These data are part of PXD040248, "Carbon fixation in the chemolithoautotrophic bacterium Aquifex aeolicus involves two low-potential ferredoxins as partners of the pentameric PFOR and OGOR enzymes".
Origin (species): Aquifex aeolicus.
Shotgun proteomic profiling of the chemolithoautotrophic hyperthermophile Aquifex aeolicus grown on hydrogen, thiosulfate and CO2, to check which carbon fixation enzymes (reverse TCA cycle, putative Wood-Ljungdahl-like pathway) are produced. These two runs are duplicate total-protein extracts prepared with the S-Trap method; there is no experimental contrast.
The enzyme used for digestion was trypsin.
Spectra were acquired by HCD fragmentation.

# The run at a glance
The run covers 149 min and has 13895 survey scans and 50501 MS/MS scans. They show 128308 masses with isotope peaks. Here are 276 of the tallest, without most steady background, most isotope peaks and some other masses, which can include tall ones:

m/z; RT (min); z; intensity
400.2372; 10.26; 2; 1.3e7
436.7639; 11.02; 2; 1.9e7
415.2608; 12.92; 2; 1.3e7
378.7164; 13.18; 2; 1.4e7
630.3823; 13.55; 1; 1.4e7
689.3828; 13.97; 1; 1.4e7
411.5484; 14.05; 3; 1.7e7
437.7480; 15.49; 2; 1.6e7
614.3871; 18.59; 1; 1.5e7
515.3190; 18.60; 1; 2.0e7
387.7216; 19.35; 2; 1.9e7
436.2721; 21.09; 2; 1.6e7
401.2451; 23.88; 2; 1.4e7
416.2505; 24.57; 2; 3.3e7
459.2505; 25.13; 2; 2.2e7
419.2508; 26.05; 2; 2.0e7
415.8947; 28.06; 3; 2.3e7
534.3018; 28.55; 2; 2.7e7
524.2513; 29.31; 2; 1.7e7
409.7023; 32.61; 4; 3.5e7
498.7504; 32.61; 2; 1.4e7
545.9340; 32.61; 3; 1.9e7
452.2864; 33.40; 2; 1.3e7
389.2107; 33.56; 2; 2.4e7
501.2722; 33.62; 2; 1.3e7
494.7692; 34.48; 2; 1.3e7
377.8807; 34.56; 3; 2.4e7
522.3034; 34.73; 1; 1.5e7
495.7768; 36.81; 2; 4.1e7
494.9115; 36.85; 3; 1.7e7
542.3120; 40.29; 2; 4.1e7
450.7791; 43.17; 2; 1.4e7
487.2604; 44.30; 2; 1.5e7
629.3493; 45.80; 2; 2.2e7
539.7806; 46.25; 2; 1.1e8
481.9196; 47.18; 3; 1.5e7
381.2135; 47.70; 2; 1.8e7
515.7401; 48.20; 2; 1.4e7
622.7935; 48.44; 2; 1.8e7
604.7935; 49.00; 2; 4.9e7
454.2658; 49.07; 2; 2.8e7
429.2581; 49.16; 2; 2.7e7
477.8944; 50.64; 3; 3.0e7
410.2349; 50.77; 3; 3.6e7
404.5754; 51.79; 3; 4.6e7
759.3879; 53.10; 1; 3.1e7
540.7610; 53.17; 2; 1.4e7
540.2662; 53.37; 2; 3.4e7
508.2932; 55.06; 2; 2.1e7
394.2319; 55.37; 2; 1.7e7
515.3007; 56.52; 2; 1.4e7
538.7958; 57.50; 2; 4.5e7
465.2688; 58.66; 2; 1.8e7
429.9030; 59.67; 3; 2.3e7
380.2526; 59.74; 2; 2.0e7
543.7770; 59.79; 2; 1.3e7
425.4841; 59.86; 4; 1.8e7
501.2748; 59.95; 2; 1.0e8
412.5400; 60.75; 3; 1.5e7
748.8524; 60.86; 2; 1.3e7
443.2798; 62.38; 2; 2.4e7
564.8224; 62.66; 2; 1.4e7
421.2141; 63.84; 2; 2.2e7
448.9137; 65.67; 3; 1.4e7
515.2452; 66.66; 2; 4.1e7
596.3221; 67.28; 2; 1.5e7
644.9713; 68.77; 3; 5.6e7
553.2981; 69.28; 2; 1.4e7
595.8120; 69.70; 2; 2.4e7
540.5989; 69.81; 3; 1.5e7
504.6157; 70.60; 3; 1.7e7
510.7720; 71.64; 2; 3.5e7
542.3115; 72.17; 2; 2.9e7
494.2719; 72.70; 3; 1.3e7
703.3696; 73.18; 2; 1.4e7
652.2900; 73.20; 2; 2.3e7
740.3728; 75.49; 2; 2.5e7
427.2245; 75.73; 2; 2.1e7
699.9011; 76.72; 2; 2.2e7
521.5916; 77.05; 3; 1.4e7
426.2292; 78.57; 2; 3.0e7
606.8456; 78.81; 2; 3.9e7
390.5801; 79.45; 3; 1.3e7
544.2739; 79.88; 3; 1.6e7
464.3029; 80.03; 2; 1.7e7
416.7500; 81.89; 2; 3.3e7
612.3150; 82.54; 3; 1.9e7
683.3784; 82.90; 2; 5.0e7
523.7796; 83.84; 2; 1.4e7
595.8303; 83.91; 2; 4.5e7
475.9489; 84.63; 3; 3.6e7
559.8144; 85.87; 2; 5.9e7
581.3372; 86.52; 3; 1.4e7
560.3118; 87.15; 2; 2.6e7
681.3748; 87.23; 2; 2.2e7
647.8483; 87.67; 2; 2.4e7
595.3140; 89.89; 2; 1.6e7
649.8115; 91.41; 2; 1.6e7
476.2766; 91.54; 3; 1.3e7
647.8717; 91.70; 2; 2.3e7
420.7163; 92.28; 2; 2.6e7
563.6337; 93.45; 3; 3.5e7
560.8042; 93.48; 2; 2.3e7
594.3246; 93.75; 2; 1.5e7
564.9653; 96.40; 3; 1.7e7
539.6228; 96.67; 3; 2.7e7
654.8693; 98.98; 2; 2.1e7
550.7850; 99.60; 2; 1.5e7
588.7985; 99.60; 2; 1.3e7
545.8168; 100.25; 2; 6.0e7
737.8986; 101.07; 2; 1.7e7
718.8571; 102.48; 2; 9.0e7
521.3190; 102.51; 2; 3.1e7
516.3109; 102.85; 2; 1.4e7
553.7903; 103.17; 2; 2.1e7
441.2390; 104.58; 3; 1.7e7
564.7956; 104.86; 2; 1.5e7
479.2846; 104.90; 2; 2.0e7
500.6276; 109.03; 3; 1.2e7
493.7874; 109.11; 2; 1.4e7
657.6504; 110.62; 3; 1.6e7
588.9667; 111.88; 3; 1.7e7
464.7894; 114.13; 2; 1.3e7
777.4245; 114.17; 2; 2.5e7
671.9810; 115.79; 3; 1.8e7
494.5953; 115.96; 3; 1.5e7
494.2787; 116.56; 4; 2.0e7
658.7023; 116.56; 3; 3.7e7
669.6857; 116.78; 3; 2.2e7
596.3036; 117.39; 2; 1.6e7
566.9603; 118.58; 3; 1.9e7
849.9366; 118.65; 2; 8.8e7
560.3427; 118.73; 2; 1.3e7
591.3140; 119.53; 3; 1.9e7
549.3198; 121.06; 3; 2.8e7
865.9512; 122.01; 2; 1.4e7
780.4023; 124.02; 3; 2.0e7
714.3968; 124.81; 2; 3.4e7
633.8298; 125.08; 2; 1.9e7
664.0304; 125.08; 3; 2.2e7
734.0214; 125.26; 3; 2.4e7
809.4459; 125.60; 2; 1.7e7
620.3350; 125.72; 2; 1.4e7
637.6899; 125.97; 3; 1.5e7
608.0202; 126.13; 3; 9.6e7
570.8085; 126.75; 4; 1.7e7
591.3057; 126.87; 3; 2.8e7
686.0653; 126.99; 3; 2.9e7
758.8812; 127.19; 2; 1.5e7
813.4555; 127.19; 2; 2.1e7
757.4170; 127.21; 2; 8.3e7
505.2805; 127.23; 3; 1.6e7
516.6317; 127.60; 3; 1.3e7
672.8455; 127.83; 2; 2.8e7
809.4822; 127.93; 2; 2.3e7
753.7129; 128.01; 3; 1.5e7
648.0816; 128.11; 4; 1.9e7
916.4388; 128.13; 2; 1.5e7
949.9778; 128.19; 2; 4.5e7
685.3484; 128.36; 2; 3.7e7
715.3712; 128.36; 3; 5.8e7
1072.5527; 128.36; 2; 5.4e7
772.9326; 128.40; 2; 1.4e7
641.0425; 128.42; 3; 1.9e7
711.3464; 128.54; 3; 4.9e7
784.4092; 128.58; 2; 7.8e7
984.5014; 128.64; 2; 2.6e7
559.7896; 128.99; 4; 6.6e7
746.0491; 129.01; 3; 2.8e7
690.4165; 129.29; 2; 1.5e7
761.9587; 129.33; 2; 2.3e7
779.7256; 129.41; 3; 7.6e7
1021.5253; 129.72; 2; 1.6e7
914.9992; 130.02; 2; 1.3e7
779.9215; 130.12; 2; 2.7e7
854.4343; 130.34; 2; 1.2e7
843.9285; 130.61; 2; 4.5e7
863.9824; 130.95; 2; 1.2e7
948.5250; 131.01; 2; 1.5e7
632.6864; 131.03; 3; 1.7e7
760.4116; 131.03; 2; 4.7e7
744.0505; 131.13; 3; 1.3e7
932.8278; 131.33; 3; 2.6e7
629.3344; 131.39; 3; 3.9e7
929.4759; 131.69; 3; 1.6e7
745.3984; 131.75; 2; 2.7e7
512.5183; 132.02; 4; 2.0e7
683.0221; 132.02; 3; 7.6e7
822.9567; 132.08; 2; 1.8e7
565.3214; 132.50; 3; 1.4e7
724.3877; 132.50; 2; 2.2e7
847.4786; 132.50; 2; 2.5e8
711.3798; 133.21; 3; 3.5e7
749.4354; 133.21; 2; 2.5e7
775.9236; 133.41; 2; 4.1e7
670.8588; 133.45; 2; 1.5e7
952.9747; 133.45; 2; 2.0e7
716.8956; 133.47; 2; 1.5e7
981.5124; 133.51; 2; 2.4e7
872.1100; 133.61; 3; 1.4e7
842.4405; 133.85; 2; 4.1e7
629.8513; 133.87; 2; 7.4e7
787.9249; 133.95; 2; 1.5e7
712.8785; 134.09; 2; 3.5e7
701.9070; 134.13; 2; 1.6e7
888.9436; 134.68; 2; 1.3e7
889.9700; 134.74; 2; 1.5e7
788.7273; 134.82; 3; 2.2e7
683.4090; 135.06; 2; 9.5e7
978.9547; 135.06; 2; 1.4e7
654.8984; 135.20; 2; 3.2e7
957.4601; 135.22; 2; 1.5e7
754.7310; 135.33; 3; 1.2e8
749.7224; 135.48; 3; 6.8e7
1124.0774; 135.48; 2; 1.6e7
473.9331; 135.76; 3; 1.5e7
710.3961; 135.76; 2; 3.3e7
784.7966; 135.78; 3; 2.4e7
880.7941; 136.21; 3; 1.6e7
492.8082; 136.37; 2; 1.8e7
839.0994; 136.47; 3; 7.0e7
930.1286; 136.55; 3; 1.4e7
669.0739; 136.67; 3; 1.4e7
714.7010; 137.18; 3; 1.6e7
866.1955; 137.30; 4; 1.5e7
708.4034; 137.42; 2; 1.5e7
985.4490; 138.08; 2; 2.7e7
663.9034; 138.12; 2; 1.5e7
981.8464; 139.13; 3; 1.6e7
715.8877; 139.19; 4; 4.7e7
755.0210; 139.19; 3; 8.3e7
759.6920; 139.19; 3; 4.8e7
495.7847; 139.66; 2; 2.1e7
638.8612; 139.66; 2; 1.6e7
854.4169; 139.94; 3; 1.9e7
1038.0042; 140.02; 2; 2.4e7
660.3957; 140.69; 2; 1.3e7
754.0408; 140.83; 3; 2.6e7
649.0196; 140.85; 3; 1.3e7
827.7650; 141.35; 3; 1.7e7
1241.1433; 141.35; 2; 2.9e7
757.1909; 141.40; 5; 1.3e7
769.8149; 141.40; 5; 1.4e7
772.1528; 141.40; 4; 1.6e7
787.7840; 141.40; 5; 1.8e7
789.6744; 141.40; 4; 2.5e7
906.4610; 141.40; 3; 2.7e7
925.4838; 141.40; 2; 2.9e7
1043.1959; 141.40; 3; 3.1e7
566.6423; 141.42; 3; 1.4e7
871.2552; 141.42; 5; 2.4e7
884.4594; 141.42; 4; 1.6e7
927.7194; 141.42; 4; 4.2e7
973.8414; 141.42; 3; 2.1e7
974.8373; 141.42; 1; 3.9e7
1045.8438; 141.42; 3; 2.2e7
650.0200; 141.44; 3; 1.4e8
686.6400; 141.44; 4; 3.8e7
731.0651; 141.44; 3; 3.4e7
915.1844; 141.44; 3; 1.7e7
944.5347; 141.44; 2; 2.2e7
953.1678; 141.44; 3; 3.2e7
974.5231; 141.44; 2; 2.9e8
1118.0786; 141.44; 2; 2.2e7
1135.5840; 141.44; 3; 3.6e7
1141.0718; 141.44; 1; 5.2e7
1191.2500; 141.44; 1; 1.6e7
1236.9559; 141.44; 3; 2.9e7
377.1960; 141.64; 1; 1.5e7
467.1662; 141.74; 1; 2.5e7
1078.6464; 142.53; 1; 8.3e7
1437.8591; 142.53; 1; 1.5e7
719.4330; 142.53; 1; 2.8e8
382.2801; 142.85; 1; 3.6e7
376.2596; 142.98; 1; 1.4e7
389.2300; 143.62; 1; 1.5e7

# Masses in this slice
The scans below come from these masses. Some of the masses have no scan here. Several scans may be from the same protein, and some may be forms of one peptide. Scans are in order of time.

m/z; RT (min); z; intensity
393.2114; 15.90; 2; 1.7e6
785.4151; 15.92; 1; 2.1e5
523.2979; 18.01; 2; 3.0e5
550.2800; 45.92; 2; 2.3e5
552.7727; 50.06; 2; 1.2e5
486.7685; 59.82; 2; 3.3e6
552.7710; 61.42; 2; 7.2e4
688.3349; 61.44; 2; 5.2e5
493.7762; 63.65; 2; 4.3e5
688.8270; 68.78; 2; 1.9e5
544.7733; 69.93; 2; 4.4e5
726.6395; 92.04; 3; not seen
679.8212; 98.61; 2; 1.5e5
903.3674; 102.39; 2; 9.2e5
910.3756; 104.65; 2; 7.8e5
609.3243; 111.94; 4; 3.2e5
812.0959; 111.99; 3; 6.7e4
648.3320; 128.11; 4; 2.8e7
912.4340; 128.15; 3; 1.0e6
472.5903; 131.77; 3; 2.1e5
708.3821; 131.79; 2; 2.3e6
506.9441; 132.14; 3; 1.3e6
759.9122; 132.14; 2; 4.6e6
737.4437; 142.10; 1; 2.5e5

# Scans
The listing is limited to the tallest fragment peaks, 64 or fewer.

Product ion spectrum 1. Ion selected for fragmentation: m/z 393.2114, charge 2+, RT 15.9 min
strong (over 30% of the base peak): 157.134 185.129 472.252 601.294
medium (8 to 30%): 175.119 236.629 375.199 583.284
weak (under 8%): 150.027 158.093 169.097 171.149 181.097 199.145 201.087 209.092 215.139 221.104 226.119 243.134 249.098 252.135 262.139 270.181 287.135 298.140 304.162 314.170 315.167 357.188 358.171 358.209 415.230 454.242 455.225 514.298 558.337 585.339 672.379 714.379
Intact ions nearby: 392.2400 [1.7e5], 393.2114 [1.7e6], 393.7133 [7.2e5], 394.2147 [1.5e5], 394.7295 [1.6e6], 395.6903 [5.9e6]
First choice: ALEPAER
Assignment confidence: 0.99
From: 2-isopropylmalate synthase (leuA, O67862)
Matched peaks: 157.134: a2 | 158.093: y1-NH3 | 169.097: internal PA | 175.119: y1 | 185.129: b2 | 201.087: internal AE | 215.139: internal LE-CO | 236.629: y4(2+) | 243.134: internal LE | 287.135: y2-NH3 | 298.140: internal EPA | 304.162: y2 | 314.170: b3 | 357.188: y3-H2O | 358.171: y3-NH3 | 375.199: y3 | 454.242: y4-H2O | 455.225: y4-NH3 | 472.252: y4 | 583.284: y5-H2O | 601.294: y5 | 714.379: y6

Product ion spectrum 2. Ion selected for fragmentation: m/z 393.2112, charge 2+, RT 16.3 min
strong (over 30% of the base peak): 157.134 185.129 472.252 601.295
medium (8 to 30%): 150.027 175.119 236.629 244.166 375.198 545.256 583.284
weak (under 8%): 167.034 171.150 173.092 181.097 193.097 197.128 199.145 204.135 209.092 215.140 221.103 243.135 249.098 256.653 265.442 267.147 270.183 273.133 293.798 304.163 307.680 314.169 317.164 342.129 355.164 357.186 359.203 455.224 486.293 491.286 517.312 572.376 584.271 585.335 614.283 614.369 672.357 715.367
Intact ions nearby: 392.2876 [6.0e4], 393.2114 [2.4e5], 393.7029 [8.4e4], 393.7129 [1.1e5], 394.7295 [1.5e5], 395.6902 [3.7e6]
The same precursor as scan 1 and at about the same time. Shared peaks include scan 1's b2, b3, y1, y2, y3, y4, y4(2+) and y5.
First choice: ALEPAER
Assignment confidence: 0.99
From: 2-isopropylmalate synthase (leuA, O67862)
Matched peaks: 157.134: a2 | 175.119: y1 | 185.129: b2 | 215.140: internal LE-CO | 236.629: y4(2+) | 243.135: internal LE | 304.163: y2 | 314.169: b3 | 357.186: y3-H2O | 375.198: y3 | 455.224: y4-NH3 | 472.252: y4 | 583.284: y5-H2O | 584.271: y5-NH3 | 601.295: y5

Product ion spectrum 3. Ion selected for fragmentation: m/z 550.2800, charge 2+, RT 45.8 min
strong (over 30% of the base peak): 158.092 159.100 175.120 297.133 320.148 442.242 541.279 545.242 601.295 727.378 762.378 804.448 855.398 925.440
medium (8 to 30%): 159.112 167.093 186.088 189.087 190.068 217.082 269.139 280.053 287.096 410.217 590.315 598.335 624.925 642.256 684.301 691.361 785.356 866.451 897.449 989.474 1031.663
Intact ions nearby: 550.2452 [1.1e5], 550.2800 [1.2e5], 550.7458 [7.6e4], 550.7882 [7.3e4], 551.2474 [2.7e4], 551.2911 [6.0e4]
First choice: SEREFLYR
Assignment confidence: 0.90
From: 2-isopropylmalate synthase (leuA, O67862)
Matched peaks: 158.092: y1-NH3 | 175.120: y1 | 189.087: a2 | 217.082: b2 | 442.242: y6(2+) | 541.279: precursor-H2O(2+) | 598.335: y4 | 727.378: y5 | 762.378: b6 | 866.451: y6-NH3 | 897.449: a7 | 925.440: b7

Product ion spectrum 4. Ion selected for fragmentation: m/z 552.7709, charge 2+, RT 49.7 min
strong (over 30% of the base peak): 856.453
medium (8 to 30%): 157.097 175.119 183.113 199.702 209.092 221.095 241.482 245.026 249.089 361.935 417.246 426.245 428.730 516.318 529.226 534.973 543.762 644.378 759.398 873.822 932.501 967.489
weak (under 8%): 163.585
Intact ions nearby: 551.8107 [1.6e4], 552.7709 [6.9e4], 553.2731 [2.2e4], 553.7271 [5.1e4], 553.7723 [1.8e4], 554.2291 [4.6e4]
First choice: M(ox)TPDQVLER
Assignment confidence: 0.99
From: 2-isopropylmalate synthase (leuA, O67862)
Matched peaks: 175.119: y1 | 221.095: a2 | 249.089: b2 | 417.246: y3 | 428.730: y7(2+) | 516.318: y4 | 543.762: precursor-H2O(2+) | 644.378: y5 | 759.398: y6 | 856.453: y7

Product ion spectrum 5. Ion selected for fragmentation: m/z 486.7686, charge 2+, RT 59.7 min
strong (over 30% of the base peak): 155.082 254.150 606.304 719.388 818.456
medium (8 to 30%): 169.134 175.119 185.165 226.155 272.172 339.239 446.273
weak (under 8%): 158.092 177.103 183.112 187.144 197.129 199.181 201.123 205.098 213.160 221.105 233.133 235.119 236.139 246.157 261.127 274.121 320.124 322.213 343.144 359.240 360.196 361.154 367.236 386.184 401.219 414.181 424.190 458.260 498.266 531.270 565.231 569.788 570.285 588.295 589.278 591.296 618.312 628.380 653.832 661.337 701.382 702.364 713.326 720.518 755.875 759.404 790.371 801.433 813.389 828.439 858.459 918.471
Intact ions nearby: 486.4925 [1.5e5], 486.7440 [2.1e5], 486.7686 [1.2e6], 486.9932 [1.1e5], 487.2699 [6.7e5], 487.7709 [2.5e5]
First choice: GPVIC(cam)SLAR
Assignment confidence: 0.99
From: 2-isopropylmalate synthase (leuA, O67862)
Matched peaks: 155.082: b2 | 158.092: y1-NH3 | 169.134: internal PV-CO | 175.119: y1 | 183.112: internal SL-H2O | 185.165: internal VI-CO | 197.129: internal PV | 201.123: internal SL | 213.160: internal VI | 226.155: a3 | 236.139: b3-H2O | 246.157: y2 | 254.150: b3 | 274.121: internal IC(cam) | 339.239: a4 | 343.144: internal IC(cam)S-H2O | 359.240: y3 | 360.196: y6(2+) | 361.154: internal IC(cam)S | 367.236: b4 | 401.219: y7-NH3(2+) | 446.273: y4 | 458.260: y8(2+) | 588.295: y5-H2O | 589.278: y5-NH3 | 606.304: y5 | 701.382: y6-H2O | 702.364: y6-NH3 | 719.388: y6 | 801.433: y7-NH3 | 818.456: y7

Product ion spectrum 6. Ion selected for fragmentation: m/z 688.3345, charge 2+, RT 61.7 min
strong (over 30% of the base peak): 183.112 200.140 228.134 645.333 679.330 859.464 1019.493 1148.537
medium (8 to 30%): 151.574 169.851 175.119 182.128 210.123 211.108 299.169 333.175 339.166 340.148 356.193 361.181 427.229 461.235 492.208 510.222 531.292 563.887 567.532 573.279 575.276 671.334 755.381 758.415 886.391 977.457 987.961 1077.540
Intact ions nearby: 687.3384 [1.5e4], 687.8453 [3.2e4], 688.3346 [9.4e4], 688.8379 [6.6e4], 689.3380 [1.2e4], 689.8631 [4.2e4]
First choice: QVEC(cam)TINGIGER
Assignment confidence: 0.99
From: 2-isopropylmalate synthase (leuA, O67862)
Matched peaks: 175.119: y1 | 200.140: a2 | 210.123: b2-H2O | 211.108: b2-NH3 | 228.134: b2 | 339.166: b3-H2O | 340.148: b3-NH3 | 361.181: y3 | 531.292: y5 | 645.333: y6 | 679.330: precursor-H2O(2+) | 758.415: y7 | 859.464: y8 | 1019.493: y9 | 1148.537: y10

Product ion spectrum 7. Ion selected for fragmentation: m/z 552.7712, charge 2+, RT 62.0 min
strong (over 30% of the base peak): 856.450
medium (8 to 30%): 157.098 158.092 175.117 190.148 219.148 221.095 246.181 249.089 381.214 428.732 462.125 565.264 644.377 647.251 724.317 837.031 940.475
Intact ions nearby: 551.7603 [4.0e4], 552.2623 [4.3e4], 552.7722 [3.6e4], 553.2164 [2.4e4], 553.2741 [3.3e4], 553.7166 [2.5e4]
Same precursor as scan 4, but 12 min later. Shared peaks include that scan's b2, y1, y5, y7 and y7(2+).
First choice: M(ox)TPDQVLER
Assignment confidence: 0.90
From: 2-isopropylmalate synthase (leuA, O67862)
Matched peaks: 158.092: y1-NH3 | 175.117: y1 | 221.095: a2 | 249.089: b2 | 428.732: y7(2+) | 644.377: y5 | 856.450: y7 | 940.475: y8-NH3

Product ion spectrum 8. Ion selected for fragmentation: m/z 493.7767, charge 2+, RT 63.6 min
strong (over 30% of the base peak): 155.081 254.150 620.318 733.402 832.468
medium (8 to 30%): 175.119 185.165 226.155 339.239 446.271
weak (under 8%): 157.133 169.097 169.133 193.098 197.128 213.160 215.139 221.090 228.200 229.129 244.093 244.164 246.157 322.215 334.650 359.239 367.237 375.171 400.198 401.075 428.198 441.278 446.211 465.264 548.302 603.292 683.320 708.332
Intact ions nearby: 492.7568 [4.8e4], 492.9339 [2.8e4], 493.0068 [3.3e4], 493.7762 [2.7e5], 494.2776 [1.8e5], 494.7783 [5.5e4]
Relative to scan 5, the neutral mass is about 14.02 Da heavier. Shared peaks include scan 5's b2, b3, b4, y1, y2, y3 and y4. Moved by the same mass, divided by the ion's charge: that scan's y5 to 620.318, y6 to 733.402, y7 to 832.468, y8(2+) to 465.264.
First choice: GPVIC(pam)SLAR
Assignment confidence: 0.90
From: 2-isopropylmalate synthase (leuA, O67862)
Matched peaks: 155.081: b2 | 169.133: internal PV-CO | 175.119: y1 | 185.165: internal VI-CO | 197.128: internal PV | 213.160: internal VI | 226.155: a3 | 229.129: y2-NH3 | 246.157: y2 | 254.150: b3 | 339.239: a4 | 359.239: y3 | 367.237: b4 | 375.171: internal IC(pam)S | 446.271: y4 | 465.264: y8(2+) | 603.292: y5-NH3 | 620.318: y5 | 733.402: y6 | 832.468: y7

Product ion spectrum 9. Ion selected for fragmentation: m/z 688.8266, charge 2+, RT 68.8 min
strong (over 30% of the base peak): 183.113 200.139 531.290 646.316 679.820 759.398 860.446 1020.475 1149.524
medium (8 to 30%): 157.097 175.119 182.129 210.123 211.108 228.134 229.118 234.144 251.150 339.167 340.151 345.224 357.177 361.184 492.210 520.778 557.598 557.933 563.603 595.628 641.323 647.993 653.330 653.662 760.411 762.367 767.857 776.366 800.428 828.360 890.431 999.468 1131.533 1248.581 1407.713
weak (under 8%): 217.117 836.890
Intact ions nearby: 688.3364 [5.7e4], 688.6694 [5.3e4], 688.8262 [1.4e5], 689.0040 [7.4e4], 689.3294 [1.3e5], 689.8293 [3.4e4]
Compared with scan 6, the neutral mass is about 0.98 Da heavier. The peaks in common include that scan's b2, y1, y3 and y5. Shifted by that mass: that scan's y6 to 646.316, y7 to 759.398, y8 to 860.446, y9 to 1020.475, y10 to 1149.524.
First choice: QVEC(cam)TIN(deam)GIGER
Assignment confidence: 0.99
From: 2-isopropylmalate synthase (leuA, O67862)
Matched peaks: 175.119: y1 | 200.139: a2 | 210.123: b2-H2O | 211.108: b2-NH3 | 228.134: b2 | 229.118: internal VE | 339.167: b3-H2O | 340.151: b3-NH3 | 357.177: b3 | 361.184: y3 | 531.290: y5 | 646.316: y6 | 679.820: precursor-H2O(2+) | 759.398: y7 | 828.360: b7-H2O | 860.446: y8 | 1020.475: y9 | 1149.524: y10 | 1248.581: y11

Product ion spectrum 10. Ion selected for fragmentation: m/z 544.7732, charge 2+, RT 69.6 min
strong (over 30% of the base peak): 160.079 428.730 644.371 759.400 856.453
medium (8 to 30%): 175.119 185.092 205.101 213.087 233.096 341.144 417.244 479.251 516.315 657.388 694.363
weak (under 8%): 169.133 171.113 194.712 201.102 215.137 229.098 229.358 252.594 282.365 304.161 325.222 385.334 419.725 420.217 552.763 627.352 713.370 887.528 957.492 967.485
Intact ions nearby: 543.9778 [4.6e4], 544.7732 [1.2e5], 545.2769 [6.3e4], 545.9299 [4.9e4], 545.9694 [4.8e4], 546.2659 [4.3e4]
Relative to scan 4, this peptide measures about 16.00 Da lighter. The peaks in common include that scan's y1, y3, y4, y5, y6, y7 and y7(2+). Moved by the same mass: scan 4's b2 to 233.096.
First choice: MTPDQVLER
Assignment confidence: 0.99
From: 2-isopropylmalate synthase (leuA, O67862)
Matched peaks: 175.119: y1 | 185.092: internal PD-CO | 205.101: a2 | 213.087: internal PD | 233.096: b2 | 304.161: y2 | 341.144: internal PDQ | 417.244: y3 | 419.725: y7-H2O(2+) | 420.217: y7-NH3(2+) | 428.730: y7(2+) | 479.251: y8(2+) | 516.315: y4 | 627.352: y5-NH3 | 644.371: y5 | 759.400: y6 | 856.453: y7 | 957.492: y8

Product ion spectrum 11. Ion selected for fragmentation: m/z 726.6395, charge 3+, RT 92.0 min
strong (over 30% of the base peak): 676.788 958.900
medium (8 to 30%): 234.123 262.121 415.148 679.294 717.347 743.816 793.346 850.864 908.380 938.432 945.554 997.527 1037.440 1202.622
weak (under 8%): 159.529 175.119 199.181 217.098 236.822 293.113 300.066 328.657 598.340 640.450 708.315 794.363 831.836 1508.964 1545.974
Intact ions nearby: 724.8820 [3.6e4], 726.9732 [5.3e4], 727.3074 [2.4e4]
First choice: NFTDDVEFSC(cam)EDATRSER
Assignment confidence: 0.90
From: 2-isopropylmalate synthase (leuA, O67862)
Matched peaks: 175.119: y1 | 234.123: a2 | 262.121: b2 | 679.294: y11(2+) | 743.816: y12(2+) | 793.346: y13(2+) | 850.864: y14(2+) | 908.380: y15(2+) | 958.900: y16(2+)

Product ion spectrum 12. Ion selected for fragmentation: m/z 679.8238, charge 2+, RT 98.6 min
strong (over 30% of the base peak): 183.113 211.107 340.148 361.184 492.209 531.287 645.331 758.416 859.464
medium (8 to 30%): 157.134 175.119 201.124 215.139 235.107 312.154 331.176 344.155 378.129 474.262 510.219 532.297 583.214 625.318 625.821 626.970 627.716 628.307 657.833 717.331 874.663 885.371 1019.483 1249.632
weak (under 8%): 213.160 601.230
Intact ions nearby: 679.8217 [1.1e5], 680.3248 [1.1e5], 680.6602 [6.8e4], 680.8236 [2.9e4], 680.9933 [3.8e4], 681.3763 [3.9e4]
Compared with scan 6, the neutral mass is about 17.02 Da lighter. The peaks in common include that scan's y1, y3, y5, y6, y7, y8 and y9. Shifted by that mass: scan 6's b2 to 211.107.
First choice: (pyro)-QVEC(cam)TINGIGER
Assignment confidence: 0.99
From: 2-isopropylmalate synthase (leuA, O67862)
Matched peaks: 175.119: y1 | 183.113: a2 | 211.107: b2 | 215.139: internal TI | 312.154: a3 | 340.148: b3 | 344.155: y3-NH3 | 361.184: y3 | 474.262: y4 | 531.287: y5 | 583.214: b5-H2O | 601.230: b5 | 628.307: y6-NH3 | 645.331: y6 | 758.416: y7 | 859.464: y8 | 885.371: b8 | 1019.483: y9

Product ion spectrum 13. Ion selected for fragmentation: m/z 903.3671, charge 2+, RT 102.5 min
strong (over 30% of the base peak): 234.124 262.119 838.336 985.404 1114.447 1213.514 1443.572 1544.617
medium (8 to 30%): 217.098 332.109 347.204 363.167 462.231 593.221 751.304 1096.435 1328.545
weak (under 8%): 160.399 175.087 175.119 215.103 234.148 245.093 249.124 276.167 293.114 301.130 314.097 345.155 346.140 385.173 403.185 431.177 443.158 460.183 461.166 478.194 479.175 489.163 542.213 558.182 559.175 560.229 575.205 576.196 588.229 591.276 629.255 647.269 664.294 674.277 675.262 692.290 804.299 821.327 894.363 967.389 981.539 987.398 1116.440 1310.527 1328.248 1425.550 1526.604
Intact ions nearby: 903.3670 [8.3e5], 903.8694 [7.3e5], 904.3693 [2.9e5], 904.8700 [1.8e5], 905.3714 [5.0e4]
First choice: NFTDDVEFSC(cam)EDATR
Assignment confidence: 0.99
From: 2-isopropylmalate synthase (leuA, O67862)
Matched peaks: 175.119: y1 | 215.103: internal DV | 234.124: a2 | 245.093: b2-NH3 | 249.124: internal FT | 262.119: b2 | 276.167: y2 | 314.097: internal TDD-H2O | 332.109: internal TDD | 345.155: b3-H2O | 346.140: b3-NH3 | 347.204: y3 | 363.167: b3 | 431.177: internal TDDV | 460.183: b4-H2O | 461.166: b4-NH3 | 462.231: y4 | 478.194: b4 | 479.175: internal FTDD | 575.205: b5-H2O | 576.196: b5-NH3 | 591.276: y5 | 593.221: b5 | 664.294: a6 | 674.277: b6-H2O | 675.262: b6-NH3 | 692.290: b6 | 751.304: y6 | 804.299: b7-NH3 | 821.327: b7 | 838.336: y7 | 894.363: precursor-H2O(2+) | 967.389: y8-H2O | 985.404: y8 | 1096.435: y9-H2O | 1114.447: y9 | 1213.514: y10 | 1310.527: y11-H2O | 1328.545: y11 | 1425.550: y12-H2O | 1443.572: y12 | 1526.604: y13-H2O | 1544.617: y13

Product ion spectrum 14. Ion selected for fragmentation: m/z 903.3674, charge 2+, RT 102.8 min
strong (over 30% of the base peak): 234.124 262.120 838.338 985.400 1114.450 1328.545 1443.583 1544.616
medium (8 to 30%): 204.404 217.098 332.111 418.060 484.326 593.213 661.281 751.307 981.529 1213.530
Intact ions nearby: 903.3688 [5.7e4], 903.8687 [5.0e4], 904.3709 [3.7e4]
Same precursor as scan 13 and at about the same time. Recurring here: that scan's y6, y7, y8, y9, y10, y11, y12 and y13.
First choice: NFTDDVEFSC(cam)EDATR
Assignment confidence: 0.99
From: 2-isopropylmalate synthase (leuA, O67862)
Matched peaks: 234.124: a2 | 262.120: b2 | 332.111: internal TDD | 593.213: b5 | 751.307: y6 | 838.338: y7 | 985.400: y8 | 1114.450: y9 | 1213.530: y10 | 1328.545: y11 | 1443.583: y12 | 1544.616: y13

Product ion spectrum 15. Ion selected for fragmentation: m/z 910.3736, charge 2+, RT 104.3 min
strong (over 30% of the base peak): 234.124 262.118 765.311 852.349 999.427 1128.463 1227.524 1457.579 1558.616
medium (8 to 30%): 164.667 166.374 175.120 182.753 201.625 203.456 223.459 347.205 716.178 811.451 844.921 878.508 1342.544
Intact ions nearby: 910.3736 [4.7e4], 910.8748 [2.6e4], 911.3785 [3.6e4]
First choice: NFTDDVEFSC(cam)E(me)DATR
Assignment confidence: 0.45
Lower-ranked matches: NFTDDVEFSC(cam)ED(me)ATR [0.40]
The peaks do not settle the modification site.
From: 2-isopropylmalate synthase (leuA, O67862)
Matched peaks, taking the likeliest candidate: 175.120: y1 | 234.124: a2 | 262.118: b2 | 347.205: y3 | 765.311: y6 | 852.349: y7 | 999.427: y8 | 1128.463: y9 | 1227.524: y10 | 1342.544: y11 | 1457.579: y12 | 1558.616: y13

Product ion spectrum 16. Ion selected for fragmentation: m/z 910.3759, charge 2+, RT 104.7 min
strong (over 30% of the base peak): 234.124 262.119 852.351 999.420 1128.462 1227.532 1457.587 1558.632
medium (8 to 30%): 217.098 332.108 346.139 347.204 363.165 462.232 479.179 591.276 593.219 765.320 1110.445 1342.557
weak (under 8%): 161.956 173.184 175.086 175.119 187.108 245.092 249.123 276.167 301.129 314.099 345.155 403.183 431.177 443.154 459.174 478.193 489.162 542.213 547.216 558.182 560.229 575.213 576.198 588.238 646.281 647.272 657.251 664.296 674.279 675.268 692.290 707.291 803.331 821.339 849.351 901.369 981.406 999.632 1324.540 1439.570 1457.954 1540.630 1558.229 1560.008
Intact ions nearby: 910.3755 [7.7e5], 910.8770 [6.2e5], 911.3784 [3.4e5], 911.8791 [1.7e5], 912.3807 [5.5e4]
Relative to scan 14, this peptide measures about 14.02 Da heavier. The peaks in common include scan 14's b2 and b5. Moved by the same mass: that scan's y6 to 765.320, y7 to 852.351, y8 to 999.420, y9 to 1128.462, y10 to 1227.532.
First choice: NFTDDVEFSC(pam)EDATR
Assignment confidence: 0.90
From: 2-isopropylmalate synthase (leuA, O67862)
Matched peaks: 175.119: y1 | 234.124: a2 | 245.092: b2-NH3 | 249.123: internal FT | 262.119: b2 | 276.167: y2 | 314.099: internal TDD-H2O | 332.108: internal TDD | 345.155: b3-H2O | 346.139: b3-NH3 | 347.204: y3 | 363.165: b3 | 431.177: internal TDDV | 459.174: internal DDVE | 462.232: y4 | 478.193: b4 | 479.179: internal FTDD | 575.213: b5-H2O | 576.198: b5-NH3 | 591.276: y5 | 593.219: b5 | 664.296: a6 | 674.279: b6-H2O | 675.268: b6-NH3 | 692.290: b6 | 765.320: y6 | 821.339: b7 | 852.351: y7 | 901.369: precursor-H2O(2+) | 981.406: y8-H2O | 999.420: y8 | 1110.445: y9-H2O | 1128.462: y9 | 1227.532: y10 | 1324.540: y11-H2O | 1342.557: y11 | 1439.570: y12-H2O | 1457.587: y12 | 1540.630: y13-H2O | 1558.632: y13

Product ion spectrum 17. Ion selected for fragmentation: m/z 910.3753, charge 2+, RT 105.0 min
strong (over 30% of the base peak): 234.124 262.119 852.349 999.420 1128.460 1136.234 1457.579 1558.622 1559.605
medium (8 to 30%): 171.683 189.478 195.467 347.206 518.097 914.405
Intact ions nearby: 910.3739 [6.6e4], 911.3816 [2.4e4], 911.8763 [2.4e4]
First choice: NFTDDVEFSC(cam)E(me)DATR
Assignment confidence: 0.20
Lower-ranked matches: NFTDDVEFSC(cam)ED(me)ATR [0.20]
The peaks do not settle the modification site.
From: 2-isopropylmalate synthase (leuA, O67862), if the peptide is right
Matched peaks, taking the likeliest candidate: 234.124: a2 | 262.119: b2 | 347.206: y3 | 852.349: y7 | 999.420: y8 | 1128.460: y9 | 1457.579: y12 | 1558.622: y13

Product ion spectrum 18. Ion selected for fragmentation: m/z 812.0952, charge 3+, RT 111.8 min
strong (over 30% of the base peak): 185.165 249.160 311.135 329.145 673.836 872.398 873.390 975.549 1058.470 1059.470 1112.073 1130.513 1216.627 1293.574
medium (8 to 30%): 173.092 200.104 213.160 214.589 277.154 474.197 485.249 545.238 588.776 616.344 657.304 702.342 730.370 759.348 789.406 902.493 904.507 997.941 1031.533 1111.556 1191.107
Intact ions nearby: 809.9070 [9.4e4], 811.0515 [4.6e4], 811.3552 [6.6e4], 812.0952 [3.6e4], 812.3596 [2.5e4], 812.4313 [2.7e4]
First choice: VILSVHC(cam)HDDLGLATANSLTAVK
Assignment confidence: 0.60
From: 2-isopropylmalate synthase (leuA, O67862), if the peptide is right
Matched peaks: 185.165: a2 | 213.160: b2 | 588.776: b10(2+) | 673.836: b12(2+) | 730.370: b13(2+) | 904.507: y9 | 975.549: y10 | 1111.556: y21(2+)

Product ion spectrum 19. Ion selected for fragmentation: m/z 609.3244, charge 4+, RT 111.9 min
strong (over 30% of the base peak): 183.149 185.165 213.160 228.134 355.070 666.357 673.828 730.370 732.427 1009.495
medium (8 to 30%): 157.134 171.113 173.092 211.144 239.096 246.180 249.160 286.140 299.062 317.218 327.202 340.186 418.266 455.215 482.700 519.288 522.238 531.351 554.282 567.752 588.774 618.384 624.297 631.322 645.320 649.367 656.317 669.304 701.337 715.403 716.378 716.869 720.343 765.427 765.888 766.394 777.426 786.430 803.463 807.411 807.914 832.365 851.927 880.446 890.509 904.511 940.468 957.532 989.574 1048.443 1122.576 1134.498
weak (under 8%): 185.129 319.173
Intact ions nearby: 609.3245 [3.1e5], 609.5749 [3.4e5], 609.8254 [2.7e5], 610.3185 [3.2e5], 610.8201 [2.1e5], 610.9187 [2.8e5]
First choice: VILSVHC(cam)HDDLGLATANSLTAVK
Assignment confidence: 0.99
From: 2-isopropylmalate synthase (leuA, O67862)
Matched peaks: 185.165: a2 | 213.160: b2 | 246.180: y2 | 286.140: internal DLG | 317.218: y3 | 418.266: y4 | 531.351: y5 | 588.774: b10(2+) | 618.384: y6 | 645.320: b11(2+) | 673.828: b12(2+) | 715.403: y7-NH3 | 730.370: b13(2+) | 732.427: y7 | 765.888: b14(2+) | 766.394: b14(2+)+i | 786.430: y8-NH3 | 803.463: y8 | 807.411: b15-H2O(2+) | 807.914: b15-H2O(2+)+i | 851.927: b16(2+) | 904.511: y9 | 957.532: y10-H2O

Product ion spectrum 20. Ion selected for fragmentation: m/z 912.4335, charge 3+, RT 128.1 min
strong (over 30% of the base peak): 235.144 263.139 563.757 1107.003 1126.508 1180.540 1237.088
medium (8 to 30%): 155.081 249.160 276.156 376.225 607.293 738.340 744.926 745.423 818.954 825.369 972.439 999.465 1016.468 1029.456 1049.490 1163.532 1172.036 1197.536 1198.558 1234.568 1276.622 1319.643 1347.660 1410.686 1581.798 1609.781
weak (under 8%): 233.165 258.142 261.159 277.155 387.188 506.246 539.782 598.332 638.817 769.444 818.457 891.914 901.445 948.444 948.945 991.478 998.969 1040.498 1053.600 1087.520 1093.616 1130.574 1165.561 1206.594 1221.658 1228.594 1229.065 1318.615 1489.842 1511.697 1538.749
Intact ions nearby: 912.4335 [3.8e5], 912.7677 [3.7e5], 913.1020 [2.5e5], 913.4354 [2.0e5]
First choice: VYIFDTTLRDGEQAPGFSMTTEEK
Assignment confidence: 0.99
From: 2-isopropylmalate synthase (leuA, O67862)
Matched peaks: 155.081: internal PG | 233.165: internal IF-CO | 235.144: a2 | 249.160: internal YI-CO | 258.142: y2-H2O | 261.159: internal IF | 263.139: b2 | 276.156: y2 | 277.155: internal YI | 376.225: b3 | 387.188: y3-H2O | 506.246: y4 | 563.757: y10(2+) | 607.293: y5 | 738.340: y6 | 825.369: y7 | 891.914: y16(2+) | 948.444: y17(2+) | 948.945: y17(2+)+i | 972.439: y8 | 998.969: y18(2+) | 999.465: y18(2+)+i | 1029.456: y9 | 1040.498: y19-H2O(2+) | 1049.490: y19(2+) | 1107.003: y20(2+) | 1126.508: y10 | 1172.036: y21-NH3(2+) | 1180.540: y21(2+) | 1197.536: y11 | 1237.088: y22(2+) | 1318.615: y23(2+) | 1410.686: b12 | 1538.749: b13 | 1581.798: a14 | 1609.781: b14

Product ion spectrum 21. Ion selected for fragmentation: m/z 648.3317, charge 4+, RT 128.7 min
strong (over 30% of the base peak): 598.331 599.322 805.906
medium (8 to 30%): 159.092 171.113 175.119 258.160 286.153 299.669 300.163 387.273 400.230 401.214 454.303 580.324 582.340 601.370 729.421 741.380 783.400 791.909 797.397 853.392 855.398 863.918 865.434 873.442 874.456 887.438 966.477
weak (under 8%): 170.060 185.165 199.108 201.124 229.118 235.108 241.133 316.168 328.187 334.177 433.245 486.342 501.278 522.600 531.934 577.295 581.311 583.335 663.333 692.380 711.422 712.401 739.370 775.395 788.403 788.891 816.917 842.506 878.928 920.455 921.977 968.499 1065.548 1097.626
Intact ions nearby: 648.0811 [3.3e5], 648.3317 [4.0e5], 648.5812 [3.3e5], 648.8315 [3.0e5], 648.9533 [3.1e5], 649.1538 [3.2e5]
First choice: unknown

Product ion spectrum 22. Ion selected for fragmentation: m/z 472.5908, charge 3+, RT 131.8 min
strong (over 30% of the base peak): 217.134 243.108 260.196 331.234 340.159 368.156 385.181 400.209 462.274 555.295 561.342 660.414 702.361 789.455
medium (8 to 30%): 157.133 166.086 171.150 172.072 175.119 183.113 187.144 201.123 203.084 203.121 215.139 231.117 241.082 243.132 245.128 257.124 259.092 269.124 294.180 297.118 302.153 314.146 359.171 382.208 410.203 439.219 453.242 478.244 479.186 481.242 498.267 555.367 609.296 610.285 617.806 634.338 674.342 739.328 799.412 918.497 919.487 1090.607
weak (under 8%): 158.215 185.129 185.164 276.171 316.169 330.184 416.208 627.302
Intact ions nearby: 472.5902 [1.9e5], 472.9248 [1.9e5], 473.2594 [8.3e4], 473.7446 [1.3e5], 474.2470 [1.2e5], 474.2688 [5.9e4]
First choice: AGNAALEEVVMALK
Assignment confidence: 0.99
From: 2-isopropylmalate synthase (leuA, O67862)
Matched peaks: 157.133: internal AL-CO | 172.072: internal GN | 185.129: internal AL | 203.084: internal MA | 203.121: internal VM-CO | 215.139: internal LE-CO | 231.117: internal VM | 241.082: internal EE-H2O | 243.108: b3 | 243.132: internal LE | 257.124: internal NAA | 259.092: internal EE | 260.196: y2 | 297.118: b4-NH3 | 302.153: internal VMA | 314.146: b4 | 316.169: internal MAL | 330.184: internal VVM | 331.234: y3 | 368.156: b5-NH3 | 385.181: b5 | 462.274: y4 | 481.242: b6-NH3 | 498.267: b6 | 561.342: y5 | 609.296: b7-H2O | 610.285: b7-NH3 | 660.414: y6 | 739.328: b8-NH3 | 789.455: y7 | 918.497: y8

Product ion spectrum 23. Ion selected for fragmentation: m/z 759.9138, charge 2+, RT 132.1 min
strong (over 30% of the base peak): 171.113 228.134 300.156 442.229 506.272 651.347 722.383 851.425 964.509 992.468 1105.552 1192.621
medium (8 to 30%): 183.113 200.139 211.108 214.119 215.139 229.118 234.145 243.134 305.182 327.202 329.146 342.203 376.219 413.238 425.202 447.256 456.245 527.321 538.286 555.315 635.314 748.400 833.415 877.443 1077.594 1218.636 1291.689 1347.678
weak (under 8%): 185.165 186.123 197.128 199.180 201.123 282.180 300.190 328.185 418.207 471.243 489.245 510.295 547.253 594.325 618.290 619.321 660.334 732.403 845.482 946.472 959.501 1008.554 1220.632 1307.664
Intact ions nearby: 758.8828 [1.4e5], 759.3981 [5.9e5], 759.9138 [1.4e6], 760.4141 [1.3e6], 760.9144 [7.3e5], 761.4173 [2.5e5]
First choice: LNVDIIEAGFAAASK
Assignment confidence: 0.99
From: 2-isopropylmalate synthase (leuA, O67862)
Matched peaks: 186.123: internal NV-CO | 200.139: a2 | 201.123: internal DI-CO | 211.108: b2-NH3 | 214.119: internal NV | 215.139: internal IE-CO | 228.134: b2 | 229.118: internal DI | 234.145: y2 | 243.134: internal IE | 305.182: y3 | 327.202: b3 | 328.185: internal VDI | 329.146: internal NVD | 342.203: internal DII | 376.219: y4 | 425.202: b4-NH3 | 442.229: b4 | 447.256: y5 | 471.243: internal DIIE | 527.321: a5 | 538.286: b5-NH3 | 555.315: b5 | 594.325: y6 | 651.347: y7 | 722.383: y8 | 833.415: y9-H2O | 851.425: y9 | 964.509: y10 | 1077.594: y11 | 1192.621: y12 | 1291.689: y13
Another precursor seems to contribute: IVSPDYLLFEAPR (2+), giving 300.190: b3 | 619.321: y5 | 732.403: y6 | 845.482: y7 | 1008.554: y8 | 1220.632: y10 | 1307.664: y11

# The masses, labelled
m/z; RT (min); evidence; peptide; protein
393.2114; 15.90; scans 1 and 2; ALEPAER; leuA
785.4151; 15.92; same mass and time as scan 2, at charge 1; ALEPAER; leuA
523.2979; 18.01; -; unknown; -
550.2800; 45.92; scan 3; SEREFLYR; leuA
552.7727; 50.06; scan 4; M(ox)TPDQVLER; leuA
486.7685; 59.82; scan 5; GPVIC(cam)SLAR; leuA
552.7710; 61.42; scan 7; M(ox)TPDQVLER; leuA
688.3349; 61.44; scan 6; QVEC(cam)TINGIGER; leuA
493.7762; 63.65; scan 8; GPVIC(pam)SLAR; leuA
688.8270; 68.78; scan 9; QVEC(cam)TIN(deam)GIGER; leuA
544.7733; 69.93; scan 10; MTPDQVLER; leuA
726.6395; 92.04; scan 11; NFTDDVEFSC(cam)EDATRSER; leuA
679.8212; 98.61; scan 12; (pyro)-QVEC(cam)TINGIGER; leuA
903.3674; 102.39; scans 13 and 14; NFTDDVEFSC(cam)EDATR; leuA
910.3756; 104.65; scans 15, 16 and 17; NFTDDVEFSC(pam)EDATR; leuA
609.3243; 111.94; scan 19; VILSVHC(cam)HDDLGLATANSLTAVK; leuA
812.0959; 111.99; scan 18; VILSVHC(cam)HDDLGLATANSLTAVK (uncertain); leuA, if the peptide is right
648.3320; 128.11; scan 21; unknown; -
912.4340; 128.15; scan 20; VYIFDTTLRDGEQAPGFSMTTEEK; leuA
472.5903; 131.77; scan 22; AGNAALEEVVMALK; leuA
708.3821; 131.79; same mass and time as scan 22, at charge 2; AGNAALEEVVMALK; leuA
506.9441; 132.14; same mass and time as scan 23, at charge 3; LNVDIIEAGFAAASK; leuA
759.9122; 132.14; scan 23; LNVDIIEAGFAAASK; leuA
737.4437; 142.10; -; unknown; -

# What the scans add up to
- Scans 1, 2, 3, 4, 5, 6, 7, 8, 9, 10, 11, 12, 13, 14, 15, 16, 19, 20, 22 and 23: 11 peptides of 2-isopropylmalate synthase (leuA, O67862). These scans cover residues 5-28, 38-52, 67-75, 87-93, 113-121, 131-153, 197-219 and 224-249 of its 520 residues. Scans 17 and 18 may belong here too.